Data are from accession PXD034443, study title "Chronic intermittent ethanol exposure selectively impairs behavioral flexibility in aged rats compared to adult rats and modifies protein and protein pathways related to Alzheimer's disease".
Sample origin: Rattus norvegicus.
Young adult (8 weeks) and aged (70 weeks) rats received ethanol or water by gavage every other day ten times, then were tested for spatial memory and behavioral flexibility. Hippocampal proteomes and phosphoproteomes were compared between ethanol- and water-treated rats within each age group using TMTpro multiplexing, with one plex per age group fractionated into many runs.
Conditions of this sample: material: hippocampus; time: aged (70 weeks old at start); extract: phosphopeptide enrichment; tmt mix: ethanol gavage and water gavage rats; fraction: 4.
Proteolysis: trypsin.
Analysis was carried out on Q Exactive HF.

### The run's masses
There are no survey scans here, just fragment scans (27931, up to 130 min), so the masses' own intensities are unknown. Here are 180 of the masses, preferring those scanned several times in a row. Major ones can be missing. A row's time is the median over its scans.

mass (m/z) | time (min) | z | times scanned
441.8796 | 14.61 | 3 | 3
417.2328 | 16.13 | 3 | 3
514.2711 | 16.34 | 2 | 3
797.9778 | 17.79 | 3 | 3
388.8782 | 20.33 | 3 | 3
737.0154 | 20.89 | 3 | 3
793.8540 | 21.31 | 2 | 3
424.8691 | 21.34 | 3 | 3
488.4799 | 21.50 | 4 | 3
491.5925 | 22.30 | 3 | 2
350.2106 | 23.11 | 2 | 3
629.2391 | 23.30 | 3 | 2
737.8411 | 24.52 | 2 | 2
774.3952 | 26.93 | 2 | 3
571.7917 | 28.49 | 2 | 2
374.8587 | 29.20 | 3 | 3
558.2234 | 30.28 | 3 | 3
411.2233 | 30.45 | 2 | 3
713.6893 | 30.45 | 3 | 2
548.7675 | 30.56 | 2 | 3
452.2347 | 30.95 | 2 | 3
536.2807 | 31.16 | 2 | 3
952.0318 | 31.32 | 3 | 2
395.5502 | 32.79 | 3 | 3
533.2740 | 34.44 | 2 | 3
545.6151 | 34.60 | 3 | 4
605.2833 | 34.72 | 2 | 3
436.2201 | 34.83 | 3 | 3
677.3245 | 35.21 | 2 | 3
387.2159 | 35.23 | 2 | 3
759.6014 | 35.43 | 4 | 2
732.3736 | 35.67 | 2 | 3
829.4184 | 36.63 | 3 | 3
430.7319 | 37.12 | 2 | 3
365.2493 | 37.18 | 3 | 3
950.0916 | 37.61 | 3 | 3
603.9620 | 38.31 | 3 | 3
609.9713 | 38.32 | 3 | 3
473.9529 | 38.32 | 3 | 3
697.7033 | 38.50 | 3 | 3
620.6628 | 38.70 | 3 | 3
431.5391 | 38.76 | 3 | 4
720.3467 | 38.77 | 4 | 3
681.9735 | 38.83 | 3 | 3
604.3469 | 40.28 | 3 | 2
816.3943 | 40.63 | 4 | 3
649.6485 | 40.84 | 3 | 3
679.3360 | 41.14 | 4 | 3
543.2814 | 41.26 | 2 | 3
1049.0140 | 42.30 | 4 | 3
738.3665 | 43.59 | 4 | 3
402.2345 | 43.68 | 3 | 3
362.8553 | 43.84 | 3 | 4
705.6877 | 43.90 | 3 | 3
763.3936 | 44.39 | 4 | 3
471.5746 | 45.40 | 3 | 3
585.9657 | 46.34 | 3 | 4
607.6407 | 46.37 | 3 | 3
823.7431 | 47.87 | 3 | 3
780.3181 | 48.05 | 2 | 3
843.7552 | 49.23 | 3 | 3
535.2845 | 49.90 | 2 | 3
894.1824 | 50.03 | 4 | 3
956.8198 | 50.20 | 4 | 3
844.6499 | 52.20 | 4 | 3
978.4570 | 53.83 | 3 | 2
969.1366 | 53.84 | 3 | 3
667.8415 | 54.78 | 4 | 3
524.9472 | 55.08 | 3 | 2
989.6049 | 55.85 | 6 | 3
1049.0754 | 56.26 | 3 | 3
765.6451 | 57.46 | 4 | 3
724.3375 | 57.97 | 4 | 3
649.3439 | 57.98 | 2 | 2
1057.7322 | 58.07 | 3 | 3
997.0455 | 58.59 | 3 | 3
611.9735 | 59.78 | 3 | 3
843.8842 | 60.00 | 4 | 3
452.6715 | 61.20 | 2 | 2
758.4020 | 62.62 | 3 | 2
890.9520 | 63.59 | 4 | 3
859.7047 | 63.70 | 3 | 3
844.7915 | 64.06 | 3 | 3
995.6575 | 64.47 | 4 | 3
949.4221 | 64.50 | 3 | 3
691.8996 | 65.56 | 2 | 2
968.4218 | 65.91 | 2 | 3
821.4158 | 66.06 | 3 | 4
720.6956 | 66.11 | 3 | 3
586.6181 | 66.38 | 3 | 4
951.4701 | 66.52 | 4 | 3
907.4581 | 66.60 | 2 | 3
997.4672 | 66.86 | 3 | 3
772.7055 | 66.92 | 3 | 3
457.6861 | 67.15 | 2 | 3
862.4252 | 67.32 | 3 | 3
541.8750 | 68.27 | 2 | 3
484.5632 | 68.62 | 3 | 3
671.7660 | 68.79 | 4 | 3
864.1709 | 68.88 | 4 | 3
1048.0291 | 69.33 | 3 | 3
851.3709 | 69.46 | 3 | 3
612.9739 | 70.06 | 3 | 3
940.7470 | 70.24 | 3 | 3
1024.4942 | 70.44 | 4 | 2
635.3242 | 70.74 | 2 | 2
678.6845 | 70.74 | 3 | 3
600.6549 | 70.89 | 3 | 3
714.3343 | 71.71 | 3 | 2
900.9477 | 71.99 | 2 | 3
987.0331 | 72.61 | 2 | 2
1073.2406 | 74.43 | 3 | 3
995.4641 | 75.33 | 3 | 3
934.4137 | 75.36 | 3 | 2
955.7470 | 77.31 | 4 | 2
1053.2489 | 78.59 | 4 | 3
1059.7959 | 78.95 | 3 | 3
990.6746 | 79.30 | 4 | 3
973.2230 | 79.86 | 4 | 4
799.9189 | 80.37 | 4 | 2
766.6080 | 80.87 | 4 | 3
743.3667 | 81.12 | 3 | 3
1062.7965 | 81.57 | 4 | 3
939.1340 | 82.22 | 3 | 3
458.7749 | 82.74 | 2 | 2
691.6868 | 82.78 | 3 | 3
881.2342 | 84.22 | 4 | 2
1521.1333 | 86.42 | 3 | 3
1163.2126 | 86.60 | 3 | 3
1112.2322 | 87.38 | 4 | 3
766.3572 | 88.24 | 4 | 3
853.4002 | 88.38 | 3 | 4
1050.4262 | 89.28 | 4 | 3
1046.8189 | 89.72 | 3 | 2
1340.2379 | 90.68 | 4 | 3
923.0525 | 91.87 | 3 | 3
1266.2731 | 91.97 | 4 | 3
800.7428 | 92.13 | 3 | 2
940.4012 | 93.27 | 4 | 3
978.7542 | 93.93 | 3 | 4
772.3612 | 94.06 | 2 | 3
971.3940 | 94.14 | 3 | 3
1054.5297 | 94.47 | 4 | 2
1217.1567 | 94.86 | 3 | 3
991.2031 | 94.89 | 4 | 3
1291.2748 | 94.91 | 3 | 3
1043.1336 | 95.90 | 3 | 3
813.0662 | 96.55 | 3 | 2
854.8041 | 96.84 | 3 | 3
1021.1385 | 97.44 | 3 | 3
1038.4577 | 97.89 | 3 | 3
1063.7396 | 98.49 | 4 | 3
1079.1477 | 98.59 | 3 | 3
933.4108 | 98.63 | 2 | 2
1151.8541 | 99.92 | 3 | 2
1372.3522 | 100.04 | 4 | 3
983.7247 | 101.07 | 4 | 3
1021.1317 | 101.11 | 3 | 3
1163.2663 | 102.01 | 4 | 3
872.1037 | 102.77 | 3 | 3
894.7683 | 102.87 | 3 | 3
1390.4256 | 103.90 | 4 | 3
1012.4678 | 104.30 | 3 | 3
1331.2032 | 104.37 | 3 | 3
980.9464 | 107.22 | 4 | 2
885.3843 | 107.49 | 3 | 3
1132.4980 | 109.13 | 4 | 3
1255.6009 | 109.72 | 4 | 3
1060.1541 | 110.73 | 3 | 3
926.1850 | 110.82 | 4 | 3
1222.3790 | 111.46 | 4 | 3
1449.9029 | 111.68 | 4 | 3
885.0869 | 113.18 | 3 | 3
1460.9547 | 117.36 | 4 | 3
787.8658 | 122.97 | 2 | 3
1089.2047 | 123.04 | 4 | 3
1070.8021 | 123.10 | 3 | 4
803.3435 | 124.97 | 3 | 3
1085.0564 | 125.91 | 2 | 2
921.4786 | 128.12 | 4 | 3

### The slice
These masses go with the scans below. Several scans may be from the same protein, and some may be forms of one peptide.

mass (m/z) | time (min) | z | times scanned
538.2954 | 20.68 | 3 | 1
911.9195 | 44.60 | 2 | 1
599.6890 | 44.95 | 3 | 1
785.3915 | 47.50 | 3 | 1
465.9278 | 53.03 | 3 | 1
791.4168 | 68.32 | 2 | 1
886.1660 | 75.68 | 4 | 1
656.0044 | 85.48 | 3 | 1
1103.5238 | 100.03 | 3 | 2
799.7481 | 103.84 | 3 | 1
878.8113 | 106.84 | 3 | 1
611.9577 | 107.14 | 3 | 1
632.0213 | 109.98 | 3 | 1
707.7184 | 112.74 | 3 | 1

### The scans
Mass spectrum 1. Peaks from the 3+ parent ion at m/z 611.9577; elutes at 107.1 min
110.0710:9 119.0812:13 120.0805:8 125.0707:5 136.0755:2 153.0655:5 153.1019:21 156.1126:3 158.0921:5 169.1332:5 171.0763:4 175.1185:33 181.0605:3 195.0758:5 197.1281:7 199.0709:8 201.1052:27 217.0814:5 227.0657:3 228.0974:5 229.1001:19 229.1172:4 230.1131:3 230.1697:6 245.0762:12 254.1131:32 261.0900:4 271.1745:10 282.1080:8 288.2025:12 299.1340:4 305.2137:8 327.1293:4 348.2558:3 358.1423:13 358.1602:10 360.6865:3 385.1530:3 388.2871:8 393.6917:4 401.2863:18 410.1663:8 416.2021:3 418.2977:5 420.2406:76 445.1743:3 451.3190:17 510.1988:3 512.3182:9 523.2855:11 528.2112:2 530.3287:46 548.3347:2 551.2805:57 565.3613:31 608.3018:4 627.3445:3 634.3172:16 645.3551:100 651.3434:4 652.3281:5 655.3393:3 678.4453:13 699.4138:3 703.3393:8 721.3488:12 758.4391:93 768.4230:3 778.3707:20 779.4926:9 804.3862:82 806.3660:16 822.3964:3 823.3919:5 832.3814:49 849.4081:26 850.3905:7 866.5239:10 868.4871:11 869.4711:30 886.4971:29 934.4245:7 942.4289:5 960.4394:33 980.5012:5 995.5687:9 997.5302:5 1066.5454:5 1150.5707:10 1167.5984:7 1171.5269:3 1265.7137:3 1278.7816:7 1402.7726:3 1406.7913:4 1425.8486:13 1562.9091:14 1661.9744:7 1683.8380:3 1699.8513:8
Possible peptides: {"(tmtpro)-DMTS(ph)EQLDEILR": "95%"}
From: Sodium/potassium-transporting ATPase subunit alpha-2 (Atp1a2, P06686)
Fragment ions:
- y1, 175.1185
- y2, 288.2025
- y3, 401.2863
- y4, 530.3287
- y5, 645.3551
- y6, 758.4391
- y7, 886.4971
- b1, 420.2406
- b2, 551.2805
- b3, 652.3281
- y1-NH3, 158.0921
- y2-NH3, 271.1745
- y4-H2O, 512.3182
- y5-H2O, 627.3445
- y7-H2O, 868.4871
- y7-NH3, 869.4711
- y8-H2O, 997.5302
- b3-H2O, 634.3172
- b4-H3PO4, 721.3488
- b5-H3PO4, 850.3905
- a2, 523.2855
- int. DE-CO, 217.0814
- int. DE-H2O, 227.0657
- int. LD, 229.1172
- int. DE, 245.0762
- int. LDE, 358.1602
- intact tag, 305.2137

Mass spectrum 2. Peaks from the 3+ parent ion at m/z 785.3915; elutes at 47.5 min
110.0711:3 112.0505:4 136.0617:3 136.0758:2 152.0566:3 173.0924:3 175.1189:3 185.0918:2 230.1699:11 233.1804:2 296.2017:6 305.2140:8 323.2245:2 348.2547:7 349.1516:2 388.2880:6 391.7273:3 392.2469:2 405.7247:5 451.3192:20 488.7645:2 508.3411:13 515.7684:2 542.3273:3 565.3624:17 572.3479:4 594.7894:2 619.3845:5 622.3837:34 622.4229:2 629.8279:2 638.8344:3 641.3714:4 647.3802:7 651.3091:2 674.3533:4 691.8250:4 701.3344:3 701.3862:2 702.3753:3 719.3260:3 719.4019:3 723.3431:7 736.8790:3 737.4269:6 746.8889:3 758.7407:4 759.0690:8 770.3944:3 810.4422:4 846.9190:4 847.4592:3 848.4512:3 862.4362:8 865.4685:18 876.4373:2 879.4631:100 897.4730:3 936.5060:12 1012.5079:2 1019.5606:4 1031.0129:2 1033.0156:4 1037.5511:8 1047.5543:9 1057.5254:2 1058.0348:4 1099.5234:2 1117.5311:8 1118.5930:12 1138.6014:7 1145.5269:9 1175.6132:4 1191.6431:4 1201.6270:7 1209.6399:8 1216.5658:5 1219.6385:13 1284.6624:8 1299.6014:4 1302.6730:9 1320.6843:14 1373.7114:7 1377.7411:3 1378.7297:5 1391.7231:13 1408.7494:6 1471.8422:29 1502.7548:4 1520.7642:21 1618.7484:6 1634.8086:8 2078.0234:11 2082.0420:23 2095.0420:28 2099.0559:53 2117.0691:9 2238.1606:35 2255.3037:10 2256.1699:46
Possible peptides: {"(tmtpro)-GREYS(ph)PAATTAENGGGK(tmtpro)": "99%"}
From: Sodium/potassium-transporting ATPase subunit alpha-2 (Atp1a2, P06686)
Fragment ions:
- y1, 451.3192
- y2, 508.3411
- y3, 565.3624
- y4, 622.3837
- y6, 865.4685
- y7, 936.5060
- y8, 1037.5511
- y9, 1138.6014
- y10, 1209.6399
- b3, 647.3802
- b4, 810.4422
- b4++, 405.7247
- b7, 1145.5269
- b8, 1216.5658
- b12, 1618.7484
- y5-NH3, 719.4019
- y6-H2O, 847.4592
- b5-H3PO4, 879.4631
- b6-H3PO4++, 488.7645
- b7-H3PO4, 1047.5543
- b8-H3PO4, 1118.5930
- b9-H3PO4, 1219.6385
- b9-H2O, 1299.6014
- b10-H3PO4, 1320.6843
- b11-H3PO4, 1391.7231
- b12-H3PO4, 1520.7642
- b13-H3PO4, 1634.8086
- a3, 619.3845
- a7, 1117.5311
- int. AT, 173.0924
- immonium Y, 136.0758
- intact tag, 305.2140

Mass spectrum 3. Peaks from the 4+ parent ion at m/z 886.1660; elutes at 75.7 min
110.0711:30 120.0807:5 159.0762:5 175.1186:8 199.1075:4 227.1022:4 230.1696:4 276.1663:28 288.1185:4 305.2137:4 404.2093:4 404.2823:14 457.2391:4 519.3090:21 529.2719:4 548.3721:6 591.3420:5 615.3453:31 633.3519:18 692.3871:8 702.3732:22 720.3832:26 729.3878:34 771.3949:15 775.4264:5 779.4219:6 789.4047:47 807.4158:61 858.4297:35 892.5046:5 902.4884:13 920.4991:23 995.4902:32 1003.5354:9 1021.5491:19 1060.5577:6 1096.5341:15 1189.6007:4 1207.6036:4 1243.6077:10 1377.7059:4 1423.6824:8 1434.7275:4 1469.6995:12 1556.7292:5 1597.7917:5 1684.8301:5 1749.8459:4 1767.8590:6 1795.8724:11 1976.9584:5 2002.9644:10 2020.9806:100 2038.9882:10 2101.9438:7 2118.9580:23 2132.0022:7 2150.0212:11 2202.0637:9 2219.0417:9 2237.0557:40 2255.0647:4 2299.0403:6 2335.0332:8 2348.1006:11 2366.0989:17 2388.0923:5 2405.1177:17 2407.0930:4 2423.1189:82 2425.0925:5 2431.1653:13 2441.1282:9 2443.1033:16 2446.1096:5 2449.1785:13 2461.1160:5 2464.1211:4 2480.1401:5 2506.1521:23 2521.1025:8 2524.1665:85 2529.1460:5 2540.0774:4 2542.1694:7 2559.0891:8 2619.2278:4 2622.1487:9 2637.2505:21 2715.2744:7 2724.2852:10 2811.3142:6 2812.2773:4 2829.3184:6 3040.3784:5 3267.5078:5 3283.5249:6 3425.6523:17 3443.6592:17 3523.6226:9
Possible peptides: {"(tmtpro)-VDNSSLTGESEPQTRS(ph)PEFTHENPLETR": "55%", "(tmtpro)-VDNSSLTGESEPQT(ph)RSPEFTHENPLETR": "40%"}
From: Sodium/potassium-transporting ATPase subunit alpha-2 (Atp1a2, P06686)
Fragment ions under the best match:
- y1, 175.1186
- y2, 276.1663
- y5, 615.3453
- y6, 729.3878
- y7, 858.4297
- y8, 995.4902
- y9, 1096.5341
- y10, 1243.6077
- y12, 1469.6995
- y17, 2118.9580
- y19, 2335.0332
- y21, 2521.1025
- y22, 2622.1487
- b1, 404.2823
- b2, 519.3090
- b3, 633.3519
- b4, 720.3832
- b5, 807.4158
- b6, 920.4991
- b7, 1021.5491
- b9, 1207.6036
- b11, 1423.6824
- b14, 1749.8459
- b18, 2299.0403
- b19, 2446.1096
- y15-H3PO4, 1795.8724
- y17-H3PO4, 2020.9806
- y17-NH3, 2101.9438
- y18-H3PO4, 2150.0212
- y19-H3PO4, 2237.0557
- y20-H3PO4, 2366.0989
- y21-H3PO4, 2423.1189
- y22-H3PO4, 2524.1665
- y23-H3PO4, 2637.2505
- y24-H3PO4, 2724.2852
- y25-H3PO4, 2811.3142
- y27-H3PO4, 3040.3784
- b4-H2O, 702.3732
- b5-H2O, 789.4047
- b6-H2O, 902.4884
- b7-H2O, 1003.5354
- b8-H2O, 1060.5577
- b9-H2O, 1189.6007
- b20-H3PO4, 2449.1785
- b20-H2O, 2529.1460
- b22-H3PO4, 2715.2744
- b23-H3PO4, 2829.3184
- a4, 692.3871
- a5, 779.4219
- a6, 892.5046
- int. TG, 159.0762
- int. EP-CO, 199.1075
- int. EP, 227.1022
- int. TGE, 288.1185
- immonium H, 110.0711
- immonium F, 120.0807
- intact tag, 305.2137

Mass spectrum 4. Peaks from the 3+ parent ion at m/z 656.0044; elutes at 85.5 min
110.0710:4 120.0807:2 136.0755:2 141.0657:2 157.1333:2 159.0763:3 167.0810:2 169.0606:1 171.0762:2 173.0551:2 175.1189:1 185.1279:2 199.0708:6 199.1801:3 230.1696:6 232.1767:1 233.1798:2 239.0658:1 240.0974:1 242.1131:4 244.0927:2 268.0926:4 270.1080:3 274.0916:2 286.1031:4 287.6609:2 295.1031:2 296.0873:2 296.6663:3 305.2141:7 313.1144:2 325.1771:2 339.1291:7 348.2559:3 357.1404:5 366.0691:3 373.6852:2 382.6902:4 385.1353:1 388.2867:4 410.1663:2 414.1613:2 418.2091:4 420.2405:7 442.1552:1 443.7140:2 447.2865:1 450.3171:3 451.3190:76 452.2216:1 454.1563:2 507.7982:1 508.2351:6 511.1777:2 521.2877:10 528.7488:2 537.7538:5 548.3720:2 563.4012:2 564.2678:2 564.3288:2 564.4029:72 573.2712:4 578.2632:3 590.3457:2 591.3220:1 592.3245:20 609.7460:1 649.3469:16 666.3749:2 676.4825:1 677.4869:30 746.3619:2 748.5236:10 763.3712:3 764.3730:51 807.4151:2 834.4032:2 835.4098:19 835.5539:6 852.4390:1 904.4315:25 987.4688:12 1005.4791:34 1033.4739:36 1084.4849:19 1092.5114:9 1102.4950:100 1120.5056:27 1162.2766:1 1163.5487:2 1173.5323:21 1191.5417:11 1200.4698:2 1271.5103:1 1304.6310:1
Possible peptides: {"(tmtpro)-DTAGDAS(ph)ESALLK(tmtpro)": "99%"}
From: Sodium/potassium-transporting ATPase subunit alpha-2 (Atp1a2, P06686)
Fragment ions:
- y1, 451.3190
- y2, 564.4029
- y3, 677.4869
- y4, 748.5236
- y5, 835.5539
- b1, 420.2405
- b2, 521.2877
- b3, 592.3245
- b4, 649.3469
- b5, 764.3730
- b6, 835.4098
- b5-H2O, 746.3619
- b7-H3PO4, 904.4315
- b8-H3PO4, 1033.4739
- b9-H3PO4, 1120.5056
- b9-H2O, 1200.4698
- b10-H3PO4, 1191.5417
- b10-H2O, 1271.5103
- b11-H3PO4, 1304.6310
- a3, 564.3288
- a6, 807.4151
- int. SA-H2O, 141.0657
- int. AL-CO, 157.1333
- int. SA, 159.0763
- int. GD, 173.0551
- int. AL, 185.1279
- int. AGD, 244.0927
- intact tag, 305.2141

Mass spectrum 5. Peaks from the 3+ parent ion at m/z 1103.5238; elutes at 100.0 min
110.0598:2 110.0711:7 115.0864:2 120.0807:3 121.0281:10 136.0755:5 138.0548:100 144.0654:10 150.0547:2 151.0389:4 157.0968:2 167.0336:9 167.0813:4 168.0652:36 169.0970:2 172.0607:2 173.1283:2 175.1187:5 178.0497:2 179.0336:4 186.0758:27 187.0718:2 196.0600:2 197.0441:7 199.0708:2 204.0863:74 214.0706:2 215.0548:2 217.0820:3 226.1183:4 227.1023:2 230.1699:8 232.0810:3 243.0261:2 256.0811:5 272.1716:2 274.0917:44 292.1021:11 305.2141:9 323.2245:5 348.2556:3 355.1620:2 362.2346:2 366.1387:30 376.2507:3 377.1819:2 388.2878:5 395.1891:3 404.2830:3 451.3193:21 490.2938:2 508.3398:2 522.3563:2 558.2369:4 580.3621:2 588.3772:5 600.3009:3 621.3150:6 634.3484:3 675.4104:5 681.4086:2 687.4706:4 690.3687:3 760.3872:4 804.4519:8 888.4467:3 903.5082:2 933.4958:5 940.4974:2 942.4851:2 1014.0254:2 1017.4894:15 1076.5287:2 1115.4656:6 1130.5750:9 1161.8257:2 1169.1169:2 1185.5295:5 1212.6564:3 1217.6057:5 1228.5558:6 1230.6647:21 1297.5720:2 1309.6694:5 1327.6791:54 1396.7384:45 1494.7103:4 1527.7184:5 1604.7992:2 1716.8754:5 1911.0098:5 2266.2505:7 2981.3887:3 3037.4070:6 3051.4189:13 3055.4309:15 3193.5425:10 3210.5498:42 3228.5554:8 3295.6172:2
Possible peptides: {"(tmtpro)-AGGGSGS(ph)QELSGESLIPS(ph)PSIEESHK(tmtpro)": "90%", "(tmtpro)-AGGGS(ph)GSQELSGESLIPS(ph)PSIEESHK(tmtpro)": "10%"}
From: C-Jun-amino-terminal kinase-interacting protein 2 (Mapk8ip2, G3V9M2)
Fragment ions under the best match:
- y1, 451.3193
- y2, 588.3772
- y3, 675.4104
- y4, 804.4519
- y5, 933.4958
- y8, 1230.6647
- y10, 1494.7103
- b1, 376.2507
- b3, 490.2938
- b5, 634.3484
- b9, 1115.4656
- b10, 1228.5558
- y8-H2O, 1212.6564
- y10-H3PO4, 1396.7384
- b7-H3PO4, 760.3872
- b8-H3PO4, 888.4467
- b9-H3PO4, 1017.4894
- b10-H3PO4, 1130.5750
- b11-H3PO4, 1217.6057
- b11-H2O, 1297.5720
- b16-H3PO4, 1716.8754
- a1, 348.2556
- immonium H, 110.0711
- intact tag, 305.2141

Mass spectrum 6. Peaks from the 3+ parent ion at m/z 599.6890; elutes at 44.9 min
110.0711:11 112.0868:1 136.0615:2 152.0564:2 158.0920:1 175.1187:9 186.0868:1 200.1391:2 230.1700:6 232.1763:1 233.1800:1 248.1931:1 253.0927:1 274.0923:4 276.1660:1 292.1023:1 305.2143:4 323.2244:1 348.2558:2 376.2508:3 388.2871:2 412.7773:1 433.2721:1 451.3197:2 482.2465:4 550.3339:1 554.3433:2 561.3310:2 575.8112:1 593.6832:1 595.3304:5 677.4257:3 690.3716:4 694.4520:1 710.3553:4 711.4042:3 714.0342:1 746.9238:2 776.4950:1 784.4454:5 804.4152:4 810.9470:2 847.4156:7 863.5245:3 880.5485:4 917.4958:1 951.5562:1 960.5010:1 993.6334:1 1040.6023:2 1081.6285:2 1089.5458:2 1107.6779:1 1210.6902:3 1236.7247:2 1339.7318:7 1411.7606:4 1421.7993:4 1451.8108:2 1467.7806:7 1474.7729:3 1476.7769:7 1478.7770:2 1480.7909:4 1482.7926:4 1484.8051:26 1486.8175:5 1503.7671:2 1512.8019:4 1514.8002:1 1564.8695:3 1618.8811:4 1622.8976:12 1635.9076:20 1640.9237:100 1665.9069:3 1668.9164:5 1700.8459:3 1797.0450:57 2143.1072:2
Possible peptides: {"(tmtpro)-AGQENISVSK(tmtpro)R": "90%"}
From: Sodium/potassium-transporting ATPase subunit alpha-2 (Atp1a2, P06686)
Fragment ions:
- y1, 175.1187
- y3, 694.4520
- y5, 880.5485
- y6, 993.6334
- y7, 1107.6779
- y7++, 554.3433
- y8, 1236.7247
- y10, 1421.7993
- y10++, 711.4042
- b1, 376.2508
- b2, 433.2721
- b3, 561.3310
- b4, 690.3716
- b5, 804.4152
- b6, 917.4958
- y1-NH3, 158.0920
- y3-NH3, 677.4257
- y4-NH3, 776.4950
- y5-NH3, 863.5245
- a1, 348.2558
- p-H2O+++, 593.6832
- p, 1797.0450
- immonium R-NH3, 112.0868
- intact tag, 305.2143

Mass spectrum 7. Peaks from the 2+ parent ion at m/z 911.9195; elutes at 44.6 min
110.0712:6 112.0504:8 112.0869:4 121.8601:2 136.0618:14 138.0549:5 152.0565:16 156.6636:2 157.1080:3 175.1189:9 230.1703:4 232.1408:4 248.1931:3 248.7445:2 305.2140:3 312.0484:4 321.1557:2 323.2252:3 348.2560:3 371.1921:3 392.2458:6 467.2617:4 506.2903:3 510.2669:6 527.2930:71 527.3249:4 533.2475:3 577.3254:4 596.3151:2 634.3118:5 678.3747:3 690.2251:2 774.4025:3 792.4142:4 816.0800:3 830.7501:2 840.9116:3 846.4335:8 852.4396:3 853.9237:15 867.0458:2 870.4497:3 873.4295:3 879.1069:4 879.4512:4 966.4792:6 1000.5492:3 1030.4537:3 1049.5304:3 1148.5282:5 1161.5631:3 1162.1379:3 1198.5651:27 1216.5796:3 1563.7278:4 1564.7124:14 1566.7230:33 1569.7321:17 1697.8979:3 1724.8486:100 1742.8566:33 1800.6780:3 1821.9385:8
Possible peptides: {"(tmtpro)-SNATNSSYS(ph)PPTGR": "99%"}
From: TIAM Rac1 associated GEF 1 (Tiam1, A0ABK0LCY7)
Fragment ions:
- y1, 175.1189
- y2, 232.1408
- y5, 527.2930
- b1, 392.2458
- b2, 506.2903
- b3, 577.3254
- b4, 678.3747
- b5, 792.4142
- b6, 879.4512
- b7, 966.4792
- y1-H2O, 157.1080
- y5-NH3, 510.2669
- y6-H3PO4, 596.3151
- y11-H3PO4, 1148.5282
- b5-H2O, 774.4025
- b9-H3PO4, 1198.5651
- immonium R-NH3, 112.0869
- intact tag, 305.2140

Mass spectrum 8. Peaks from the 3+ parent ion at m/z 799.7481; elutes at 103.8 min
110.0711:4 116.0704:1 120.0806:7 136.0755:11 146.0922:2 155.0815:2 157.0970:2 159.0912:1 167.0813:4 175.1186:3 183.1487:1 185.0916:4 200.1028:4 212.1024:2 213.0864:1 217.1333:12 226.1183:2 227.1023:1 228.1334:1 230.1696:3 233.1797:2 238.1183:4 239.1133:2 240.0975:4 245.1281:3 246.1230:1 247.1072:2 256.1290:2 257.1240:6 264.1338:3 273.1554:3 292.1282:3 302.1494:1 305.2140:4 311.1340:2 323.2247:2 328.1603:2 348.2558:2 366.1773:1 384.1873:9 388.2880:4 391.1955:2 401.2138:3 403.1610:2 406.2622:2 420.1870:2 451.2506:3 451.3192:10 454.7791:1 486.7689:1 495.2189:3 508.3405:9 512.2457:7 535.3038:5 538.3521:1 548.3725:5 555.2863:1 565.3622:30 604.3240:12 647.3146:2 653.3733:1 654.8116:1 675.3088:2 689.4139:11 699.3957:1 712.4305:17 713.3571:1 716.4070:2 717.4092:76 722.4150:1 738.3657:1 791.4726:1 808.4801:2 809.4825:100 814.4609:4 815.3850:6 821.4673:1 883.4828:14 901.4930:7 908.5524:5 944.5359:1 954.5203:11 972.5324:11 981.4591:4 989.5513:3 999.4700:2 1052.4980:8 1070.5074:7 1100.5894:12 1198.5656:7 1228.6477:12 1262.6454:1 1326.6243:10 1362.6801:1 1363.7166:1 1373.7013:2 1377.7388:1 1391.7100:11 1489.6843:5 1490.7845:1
Possible peptides: {"(tmtpro)-TES(ph)LPSAQQYVPFGGK(tmtpro)": "99%"}
From: TIAM Rac1 associated GEF 1 (Tiam1, A0ABK0LCY7)
Fragment ions:
- y1, 451.3192
- y2, 508.3405
- y3, 565.3622
- y4, 712.4305
- y5, 809.4825
- y6, 908.5524
- y6++, 454.7791
- b1, 406.2622
- b2, 535.3038
- b4, 815.3850
- b6, 999.4700
- b7, 1070.5074
- b8, 1198.5656
- b9, 1326.6243
- b10, 1489.6843
- b3-H3PO4, 604.3240
- b4-H3PO4, 717.4092
- b5-H3PO4, 814.4609
- b6-H3PO4, 901.4930
- b6-H2O, 981.4591
- b7-H3PO4, 972.5324
- b7-H2O, 1052.4980
- b8-H3PO4, 1100.5894
- b9-H3PO4, 1228.6477
- b10-H3PO4, 1391.7100
- b11-H3PO4, 1490.7845
- int. PS-CO, 157.0970
- int. PS-H2O, 167.0813
- int. PS, 185.0916
- int. AQ, 200.1028
- int. PF-CO, 217.1333
- int. PSA-H2O, 238.1183
- int. PF, 245.1281
- int. PSA, 256.1290
- int. QQ, 257.1240
- int. QY-CO, 264.1338
- int. QY, 292.1282
- int. PFG, 302.1494
- int. AQQ, 328.1603
- int. PSAQ, 384.1873
- int. QYV, 391.1955
- int. QQY, 420.1870
- int. PSAQQ, 512.2457
- int. PSAQQY, 675.3088
- immonium F, 120.0806
- immonium Y, 136.0755
- intact tag, 305.2140

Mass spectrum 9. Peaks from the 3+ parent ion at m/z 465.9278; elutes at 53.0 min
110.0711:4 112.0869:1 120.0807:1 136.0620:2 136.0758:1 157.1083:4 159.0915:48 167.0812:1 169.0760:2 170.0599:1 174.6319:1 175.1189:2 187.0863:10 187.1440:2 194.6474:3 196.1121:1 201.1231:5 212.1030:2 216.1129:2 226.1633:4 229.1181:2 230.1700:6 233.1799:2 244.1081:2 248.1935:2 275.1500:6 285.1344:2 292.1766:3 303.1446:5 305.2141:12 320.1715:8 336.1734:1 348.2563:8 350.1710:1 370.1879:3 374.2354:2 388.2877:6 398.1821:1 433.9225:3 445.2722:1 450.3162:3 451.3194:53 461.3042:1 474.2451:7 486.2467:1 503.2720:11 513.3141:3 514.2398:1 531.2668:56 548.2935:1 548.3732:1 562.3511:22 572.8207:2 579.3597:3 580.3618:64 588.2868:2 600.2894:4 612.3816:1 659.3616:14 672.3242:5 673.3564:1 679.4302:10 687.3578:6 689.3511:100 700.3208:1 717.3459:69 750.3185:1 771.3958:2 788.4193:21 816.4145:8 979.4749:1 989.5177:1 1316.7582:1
Possible peptides: {"RYPGGWVEK(tmtpro)": "99%"}
From: Sodium/potassium-transporting ATPase subunit alpha-2 (Atp1a2, P06686)
Fragment ions:
- y1, 451.3194
- y1++, 226.1633
- y2, 580.3618
- y3, 679.4302
- b2, 320.1715
- b4, 474.2451
- b5, 531.2668
- b6, 717.3459
- b7, 816.4145
- y2-H2O, 562.3511
- b2-NH3, 303.1446
- b5-NH3, 514.2398
- b6-NH3, 700.3208
- b6-H2O++, 350.1710
- a2, 292.1766
- a5, 503.2720
- a6, 689.3511
- a7, 788.4193
- int. VE-CO, 201.1231
- int. PGG, 212.1030
- int. GW-CO, 216.1129
- int. VE, 229.1181
- int. GW, 244.1081
- int. PGGW, 398.1821
- immonium R-NH3, 112.0869
- immonium Y, 136.0758
- immonium W, 159.0915
- intact tag, 305.2141

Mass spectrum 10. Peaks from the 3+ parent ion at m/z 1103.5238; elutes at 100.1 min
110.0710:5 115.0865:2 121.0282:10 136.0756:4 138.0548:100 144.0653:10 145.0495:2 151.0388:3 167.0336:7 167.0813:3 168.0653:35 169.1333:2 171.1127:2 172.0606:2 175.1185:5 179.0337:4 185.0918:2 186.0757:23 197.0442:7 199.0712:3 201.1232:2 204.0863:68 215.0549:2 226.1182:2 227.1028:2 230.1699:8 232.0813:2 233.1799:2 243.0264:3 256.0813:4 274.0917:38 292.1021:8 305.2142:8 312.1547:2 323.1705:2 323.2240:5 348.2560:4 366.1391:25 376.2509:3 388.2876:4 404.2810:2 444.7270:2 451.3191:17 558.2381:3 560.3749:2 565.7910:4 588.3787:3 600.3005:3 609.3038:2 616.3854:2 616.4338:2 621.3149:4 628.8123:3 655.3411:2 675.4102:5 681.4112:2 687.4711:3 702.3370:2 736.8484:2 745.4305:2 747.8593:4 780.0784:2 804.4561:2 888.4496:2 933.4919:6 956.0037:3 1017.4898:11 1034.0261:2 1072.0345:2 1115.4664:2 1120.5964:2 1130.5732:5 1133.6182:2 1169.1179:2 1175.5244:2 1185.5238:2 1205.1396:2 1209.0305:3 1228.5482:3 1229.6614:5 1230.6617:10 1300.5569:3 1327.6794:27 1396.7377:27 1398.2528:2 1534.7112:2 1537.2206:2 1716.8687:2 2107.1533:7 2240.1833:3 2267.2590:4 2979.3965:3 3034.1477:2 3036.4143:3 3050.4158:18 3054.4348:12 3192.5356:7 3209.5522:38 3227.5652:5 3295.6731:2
The same precursor as scan 5 and at about the same time. A modification may sit on another residue here, which would move the fragments between the two sites. Shared peaks include scan 5's b9, b10, y1, y2, y3, y4, y5 and y8.
Possible peptides: {"(tmtpro)-AGGGS(ph)GSQELSGESLIPS(ph)PSIEESHK(tmtpro)": "55%", "(tmtpro)-AGGGSGS(ph)QELSGESLIPS(ph)PSIEESHK(tmtpro)": "35%"}
From: C-Jun-amino-terminal kinase-interacting protein 2 (Mapk8ip2, G3V9M2)
Fragment ions under the best match:
- y1, 451.3191
- y2, 588.3787
- y3, 675.4102
- y4, 804.4561
- y5, 933.4919
- y7, 1133.6182
- y8, 1230.6617
- y10++, 747.8593
- b1, 376.2509
- b9, 1115.4664
- b10, 1228.5482
- y10-H3PO4, 1396.7377
- b8-H3PO4, 888.4496
- b9-H3PO4, 1017.4898
- b10-H3PO4, 1130.5732
- b16-H3PO4, 1716.8687
- a1, 348.2560
- immonium H, 110.0710
- intact tag, 305.2142

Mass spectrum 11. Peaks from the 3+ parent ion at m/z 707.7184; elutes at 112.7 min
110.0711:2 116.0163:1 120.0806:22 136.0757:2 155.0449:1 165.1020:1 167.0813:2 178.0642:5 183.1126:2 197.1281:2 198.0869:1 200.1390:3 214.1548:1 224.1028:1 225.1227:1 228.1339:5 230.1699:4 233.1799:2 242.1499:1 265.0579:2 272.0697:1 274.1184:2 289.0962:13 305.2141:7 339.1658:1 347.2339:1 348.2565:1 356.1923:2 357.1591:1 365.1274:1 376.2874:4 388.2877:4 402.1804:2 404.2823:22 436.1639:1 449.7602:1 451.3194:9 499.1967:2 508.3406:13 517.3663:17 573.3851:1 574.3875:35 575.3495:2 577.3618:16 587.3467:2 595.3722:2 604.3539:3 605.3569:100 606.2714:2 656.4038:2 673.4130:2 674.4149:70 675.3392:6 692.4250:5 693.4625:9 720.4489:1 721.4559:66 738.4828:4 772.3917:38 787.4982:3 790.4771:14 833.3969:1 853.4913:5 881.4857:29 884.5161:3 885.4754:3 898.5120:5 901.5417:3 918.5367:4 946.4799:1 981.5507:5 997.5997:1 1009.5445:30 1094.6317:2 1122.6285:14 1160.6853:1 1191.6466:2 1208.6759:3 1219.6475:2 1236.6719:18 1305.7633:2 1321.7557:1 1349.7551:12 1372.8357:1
Possible peptides: {"(tmtpro)-VLGFC(cam)QLNLPS(ph)GK(tmtpro)": "99%"}
From: Sodium/potassium-transporting ATPase subunit alpha-2 (Atp1a2, P06686)
Fragment ions:
- y1, 451.3194
- y2, 508.3406
- y3, 675.3392
- y4, 772.3917
- y5, 885.4754
- b1, 404.2823
- b2, 517.3663
- b3, 574.3875
- b4, 721.4559
- b5, 881.4857
- b6, 1009.5445
- b7, 1122.6285
- b8, 1236.6719
- b9, 1349.7551
- y3-H3PO4, 577.3618
- y4-H3PO4, 674.4149
- y5-H3PO4, 787.4982
- y6-H3PO4, 901.5417
- b8-NH3, 1219.6475
- a1, 376.2874
- a4, 693.4625
- a5, 853.4913
- a6, 981.5507
- a7, 1094.6317
- a8, 1208.6759
- a9, 1321.7557
- int. LN-CO, 200.1390
- int. QL-CO, 214.1548
- int. LN, 228.1339
- int. QL, 242.1499
- int. PS(ph), 265.0579
- int. C(cam)Q, 289.0962
- int. QLN, 356.1923
- int. GFC(cam), 365.1274
- int. C(cam)QL, 402.1804
- int. FC(cam)Q, 436.1639
- immonium F, 120.0806
- intact tag, 305.2141

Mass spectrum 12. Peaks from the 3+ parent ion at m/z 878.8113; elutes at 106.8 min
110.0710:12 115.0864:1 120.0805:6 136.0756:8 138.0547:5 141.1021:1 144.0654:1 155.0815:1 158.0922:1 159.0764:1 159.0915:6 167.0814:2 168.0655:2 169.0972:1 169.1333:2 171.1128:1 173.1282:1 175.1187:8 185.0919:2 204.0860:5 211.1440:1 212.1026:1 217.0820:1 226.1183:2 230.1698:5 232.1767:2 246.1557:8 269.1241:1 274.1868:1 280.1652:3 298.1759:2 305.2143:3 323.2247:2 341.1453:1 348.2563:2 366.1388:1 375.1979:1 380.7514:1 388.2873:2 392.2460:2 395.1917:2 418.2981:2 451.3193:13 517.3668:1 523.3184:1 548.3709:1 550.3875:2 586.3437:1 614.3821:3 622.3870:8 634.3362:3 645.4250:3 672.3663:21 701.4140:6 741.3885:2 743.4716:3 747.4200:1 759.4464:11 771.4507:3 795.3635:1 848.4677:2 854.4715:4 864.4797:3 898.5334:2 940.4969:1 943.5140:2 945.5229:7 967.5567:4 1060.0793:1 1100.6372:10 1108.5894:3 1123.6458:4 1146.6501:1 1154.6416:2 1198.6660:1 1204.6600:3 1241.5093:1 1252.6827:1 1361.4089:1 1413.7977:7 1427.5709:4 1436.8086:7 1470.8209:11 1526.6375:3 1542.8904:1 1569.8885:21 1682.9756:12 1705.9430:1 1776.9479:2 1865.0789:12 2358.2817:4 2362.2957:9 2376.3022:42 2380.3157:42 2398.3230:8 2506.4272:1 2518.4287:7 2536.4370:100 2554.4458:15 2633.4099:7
Possible peptides: {"(tmtpro)-LVSRPQDALEGVILS(ph)PSLEAR": "99%"}
From: ATPase family AAA domain-containing protein 3A (Atad3a, Q3KRE0)
Fragment ions:
- y1, 175.1187
- y2, 246.1557
- y3, 375.1979
- y6, 672.3663
- b1, 418.2981
- b2, 517.3668
- b4++, 380.7514
- b7, 1100.6372
- b8++, 586.3437
- b10, 1413.7977
- b11, 1470.8209
- b12, 1569.8885
- b13, 1682.9756
- b14++, 898.5334
- y1-NH3, 158.0922
- y7-H3PO4, 741.3885
- y8-H3PO4, 854.4715
- y9-H3PO4, 967.5567
- y11-H3PO4, 1123.6458
- y12-H3PO4, 1252.6827
- y14-H3PO4, 1436.8086
- y17-H3PO4, 1776.9479
- y20-H3PO4++, 1060.0793
- b4-NH3, 743.4716
- b8-NH3, 1154.6416
- b15-H3PO4, 1865.0789
- int. PSL-H2O, 280.1652
- int. PSL, 298.1759
- int. PQD, 341.1453
- intact tag, 305.2143

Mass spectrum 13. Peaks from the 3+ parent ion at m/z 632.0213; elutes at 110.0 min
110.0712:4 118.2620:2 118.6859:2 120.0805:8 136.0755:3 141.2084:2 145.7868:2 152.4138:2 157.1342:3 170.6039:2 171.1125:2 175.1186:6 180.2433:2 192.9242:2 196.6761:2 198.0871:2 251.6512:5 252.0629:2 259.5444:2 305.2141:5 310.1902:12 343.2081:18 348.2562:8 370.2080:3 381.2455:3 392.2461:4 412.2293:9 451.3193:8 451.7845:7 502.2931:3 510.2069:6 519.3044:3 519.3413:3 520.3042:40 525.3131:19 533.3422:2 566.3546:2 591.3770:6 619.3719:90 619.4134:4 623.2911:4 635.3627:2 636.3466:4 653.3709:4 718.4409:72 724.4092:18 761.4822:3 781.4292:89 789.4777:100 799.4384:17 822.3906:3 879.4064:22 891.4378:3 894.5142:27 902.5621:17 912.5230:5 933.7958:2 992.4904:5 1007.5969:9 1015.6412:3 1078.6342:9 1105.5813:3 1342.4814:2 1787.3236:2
Possible peptides: {"(tmtpro)-SQVVALLGAQLS(ph)PAR": "99%"}
From: Chloride channel protein 2 (Clcn2, P35525)
Fragment ions:
- y1, 175.1186
- y3, 343.2081
- y4, 510.2069
- y5, 623.2911
- y7, 822.3906
- y8, 879.4064
- y9, 992.4904
- y10, 1105.5813
- b1, 392.2461
- b2, 520.3042
- b3, 619.3719
- b4, 718.4409
- b5, 789.4777
- b6, 902.5621
- b7, 1015.6412
- y4-H3PO4, 412.2293
- y5-H3PO4, 525.3131
- y6-H3PO4, 653.3709
- y7-H3PO4, 724.4092
- y8-H3PO4, 781.4292
- y9-H3PO4, 894.5142
- y10-H3PO4, 1007.5969
- y11-H3PO4, 1078.6342
- b2-H2O, 502.2931
- a3, 591.3770
- a5, 761.4822
- int. VA, 171.1125
- int. LGAQ, 370.2080
- intact tag, 305.2141

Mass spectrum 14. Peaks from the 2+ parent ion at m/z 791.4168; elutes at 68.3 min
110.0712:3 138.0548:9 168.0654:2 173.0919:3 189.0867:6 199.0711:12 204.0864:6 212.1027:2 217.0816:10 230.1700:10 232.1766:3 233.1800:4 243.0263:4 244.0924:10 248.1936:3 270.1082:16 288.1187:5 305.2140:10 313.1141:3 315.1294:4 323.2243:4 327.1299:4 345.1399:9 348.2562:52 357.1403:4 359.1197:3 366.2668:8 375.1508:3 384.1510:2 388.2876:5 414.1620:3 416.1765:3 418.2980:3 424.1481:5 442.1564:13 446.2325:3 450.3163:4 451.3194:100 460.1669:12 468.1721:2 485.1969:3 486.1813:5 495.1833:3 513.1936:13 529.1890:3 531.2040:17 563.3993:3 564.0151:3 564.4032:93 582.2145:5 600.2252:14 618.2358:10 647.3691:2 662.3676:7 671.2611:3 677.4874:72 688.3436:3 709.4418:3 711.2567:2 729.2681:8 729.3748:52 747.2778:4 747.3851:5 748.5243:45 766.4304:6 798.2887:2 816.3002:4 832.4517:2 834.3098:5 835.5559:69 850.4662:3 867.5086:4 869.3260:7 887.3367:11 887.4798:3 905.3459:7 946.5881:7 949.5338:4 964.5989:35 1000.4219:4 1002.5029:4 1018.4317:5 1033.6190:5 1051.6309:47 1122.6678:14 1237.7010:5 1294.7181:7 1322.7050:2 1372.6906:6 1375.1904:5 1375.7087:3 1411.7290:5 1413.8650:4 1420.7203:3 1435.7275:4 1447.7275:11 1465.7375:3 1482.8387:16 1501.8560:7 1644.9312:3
Relative to scan 4, this peptide measures about 384.17 Da lighter. Recurring here: scan 4's y1, y2, y3, y4 and y5.
Possible peptides: {"DTAGDASESALLK(tmtpro)": "99%"}
From: Sodium/potassium-transporting ATPase subunit alpha-2 (Atp1a2, P06686)
Fragment ions:
- y1, 451.3194
- y2, 564.4032
- y3, 677.4874
- y4, 748.5243
- y5, 835.5559
- y6, 964.5989
- y7, 1051.6309
- y8, 1122.6678
- y9, 1237.7010
- y10, 1294.7181
- b2, 217.0816
- b3, 288.1187
- b4, 345.1399
- b5, 460.1669
- b6, 531.2040
- b7, 618.2358
- b8, 747.2778
- b9, 834.3098
- b10, 905.3459
- b11, 1018.4317
- y6-H2O, 946.5881
- y7-H2O, 1033.6190
- b2-H2O, 199.0711
- b3-H2O, 270.1082
- b4-H2O, 327.1299
- b5-H2O, 442.1564
- b6-H2O, 513.1936
- b7-H2O, 600.2252
- b8-H2O, 729.2681
- b9-H2O, 816.3002
- b10-H2O, 887.3367
- b11-H2O, 1000.4219
- a2, 189.0867
- int. TA, 173.0919
- int. AGD, 244.0924
- int. AGDA, 315.1294
- int. ASES, 375.1508
- intact tag, 305.2140

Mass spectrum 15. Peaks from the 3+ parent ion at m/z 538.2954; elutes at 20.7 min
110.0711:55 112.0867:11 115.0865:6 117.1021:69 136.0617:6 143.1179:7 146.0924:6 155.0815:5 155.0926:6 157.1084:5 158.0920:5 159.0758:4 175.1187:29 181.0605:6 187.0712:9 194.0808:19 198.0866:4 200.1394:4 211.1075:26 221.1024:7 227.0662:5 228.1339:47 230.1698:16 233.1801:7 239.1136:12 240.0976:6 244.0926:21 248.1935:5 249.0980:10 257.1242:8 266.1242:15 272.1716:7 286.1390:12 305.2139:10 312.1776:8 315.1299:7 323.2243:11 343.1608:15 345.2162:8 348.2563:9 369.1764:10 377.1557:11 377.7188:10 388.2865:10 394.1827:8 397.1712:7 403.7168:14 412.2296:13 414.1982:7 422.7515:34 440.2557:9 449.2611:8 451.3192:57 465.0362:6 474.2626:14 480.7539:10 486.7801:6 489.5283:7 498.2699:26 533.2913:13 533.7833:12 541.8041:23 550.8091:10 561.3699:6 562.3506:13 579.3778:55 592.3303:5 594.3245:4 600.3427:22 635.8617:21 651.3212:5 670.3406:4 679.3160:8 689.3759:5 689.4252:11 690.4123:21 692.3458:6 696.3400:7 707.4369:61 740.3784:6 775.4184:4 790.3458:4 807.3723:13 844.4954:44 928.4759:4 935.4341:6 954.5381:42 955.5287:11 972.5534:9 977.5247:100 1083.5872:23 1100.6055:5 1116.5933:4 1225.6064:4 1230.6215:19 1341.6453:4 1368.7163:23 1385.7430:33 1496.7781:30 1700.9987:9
Possible peptides: {"VQDAVQQHQQK(tmtpro)": "99%"}
From: ATPase family AAA domain-containing protein 3A (Atad3a, Q3KRE0)
Fragment ions:
- y1, 451.3192
- y2, 579.3778
- y3, 707.4369
- y4, 844.4954
- y4++, 422.7515
- y5, 972.5534
- y5++, 486.7801
- y6, 1100.6055
- y6++, 550.8091
- y7++, 600.3427
- y8++, 635.8617
- y9, 1385.7430
- b2, 228.1339
- b3, 343.1608
- b4, 414.1982
- y2-H2O, 561.3699
- y2-NH3, 562.3506
- y3-H2O, 689.4252
- y3-NH3, 690.4123
- y5-NH3, 955.5287
- y6-NH3, 1083.5872
- y9-NH3, 1368.7163
- y10-NH3, 1496.7781
- b2-NH3, 211.1075
- b4-NH3, 397.1712
- a2, 200.1394
- int. DA-CO, 159.0758
- int. DA, 187.0712
- int. QD, 244.0926
- int. QQ, 257.1242
- int. QH, 266.1242
- int. DAV, 286.1390
- int. QDA, 315.1299
- int. QQH, 394.1827
- immonium H, 110.0711
- intact tag, 305.2139

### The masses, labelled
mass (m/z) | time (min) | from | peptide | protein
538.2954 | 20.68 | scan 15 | VQDAVQQHQQK(tmtpro) | Atad3a
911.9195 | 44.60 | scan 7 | (tmtpro)-SNATNSSYS(ph)PPTGR | Tiam1
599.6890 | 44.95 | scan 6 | (tmtpro)-AGQENISVSK(tmtpro)R | Atp1a2
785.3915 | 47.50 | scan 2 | (tmtpro)-GREYS(ph)PAATTAENGGGK(tmtpro) | Atp1a2
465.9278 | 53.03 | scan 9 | RYPGGWVEK(tmtpro) | Atp1a2
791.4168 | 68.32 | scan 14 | DTAGDASESALLK(tmtpro) | Atp1a2
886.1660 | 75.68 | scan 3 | (tmtpro)-VDNSSLTGESEPQTRS(ph)PEFTHENPLETR (site uncertain) | Atp1a2
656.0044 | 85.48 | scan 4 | (tmtpro)-DTAGDAS(ph)ESALLK(tmtpro) | Atp1a2
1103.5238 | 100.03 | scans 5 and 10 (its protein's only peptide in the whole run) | (tmtpro)-AGGGSGS(ph)QELSGESLIPS(ph)PSIEESHK(tmtpro) (site uncertain) | Mapk8ip2 (rests on one peptide)
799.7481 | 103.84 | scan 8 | (tmtpro)-TES(ph)LPSAQQYVPFGGK(tmtpro) | Tiam1
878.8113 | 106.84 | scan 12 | (tmtpro)-LVSRPQDALEGVILS(ph)PSLEAR | Atad3a
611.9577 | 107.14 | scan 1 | (tmtpro)-DMTS(ph)EQLDEILR | Atp1a2
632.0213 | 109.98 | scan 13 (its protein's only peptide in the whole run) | (tmtpro)-SQVVALLGAQLS(ph)PAR | Clcn2 (rests on one peptide)
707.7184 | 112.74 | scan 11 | (tmtpro)-VLGFC(cam)QLNLPS(ph)GK(tmtpro) | Atp1a2

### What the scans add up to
- Scans 1, 2, 3, 4, 6, 9, 11 and 14: 7 peptides of Sodium/potassium-transporting ATPase subunit alpha-2 (Atp1a2, P06686). These scans cover residues 6-22, 211-238, 433-456, 549-561, 669-680 and 1008-1016 of its 1020 residues.
- Scans 7 and 8: 2 peptides of TIAM Rac1 associated GEF 1 (Tiam1, A0ABK0LCY7). These scans cover residues 368-381 and 1423-1438 of its 1609 residues.
- Scans 12 and 15: 2 peptides of ATPase family AAA domain-containing protein 3A (Atad3a, Q3KRE0). These scans cover residues 306-326 and 557-567 of its 591 residues.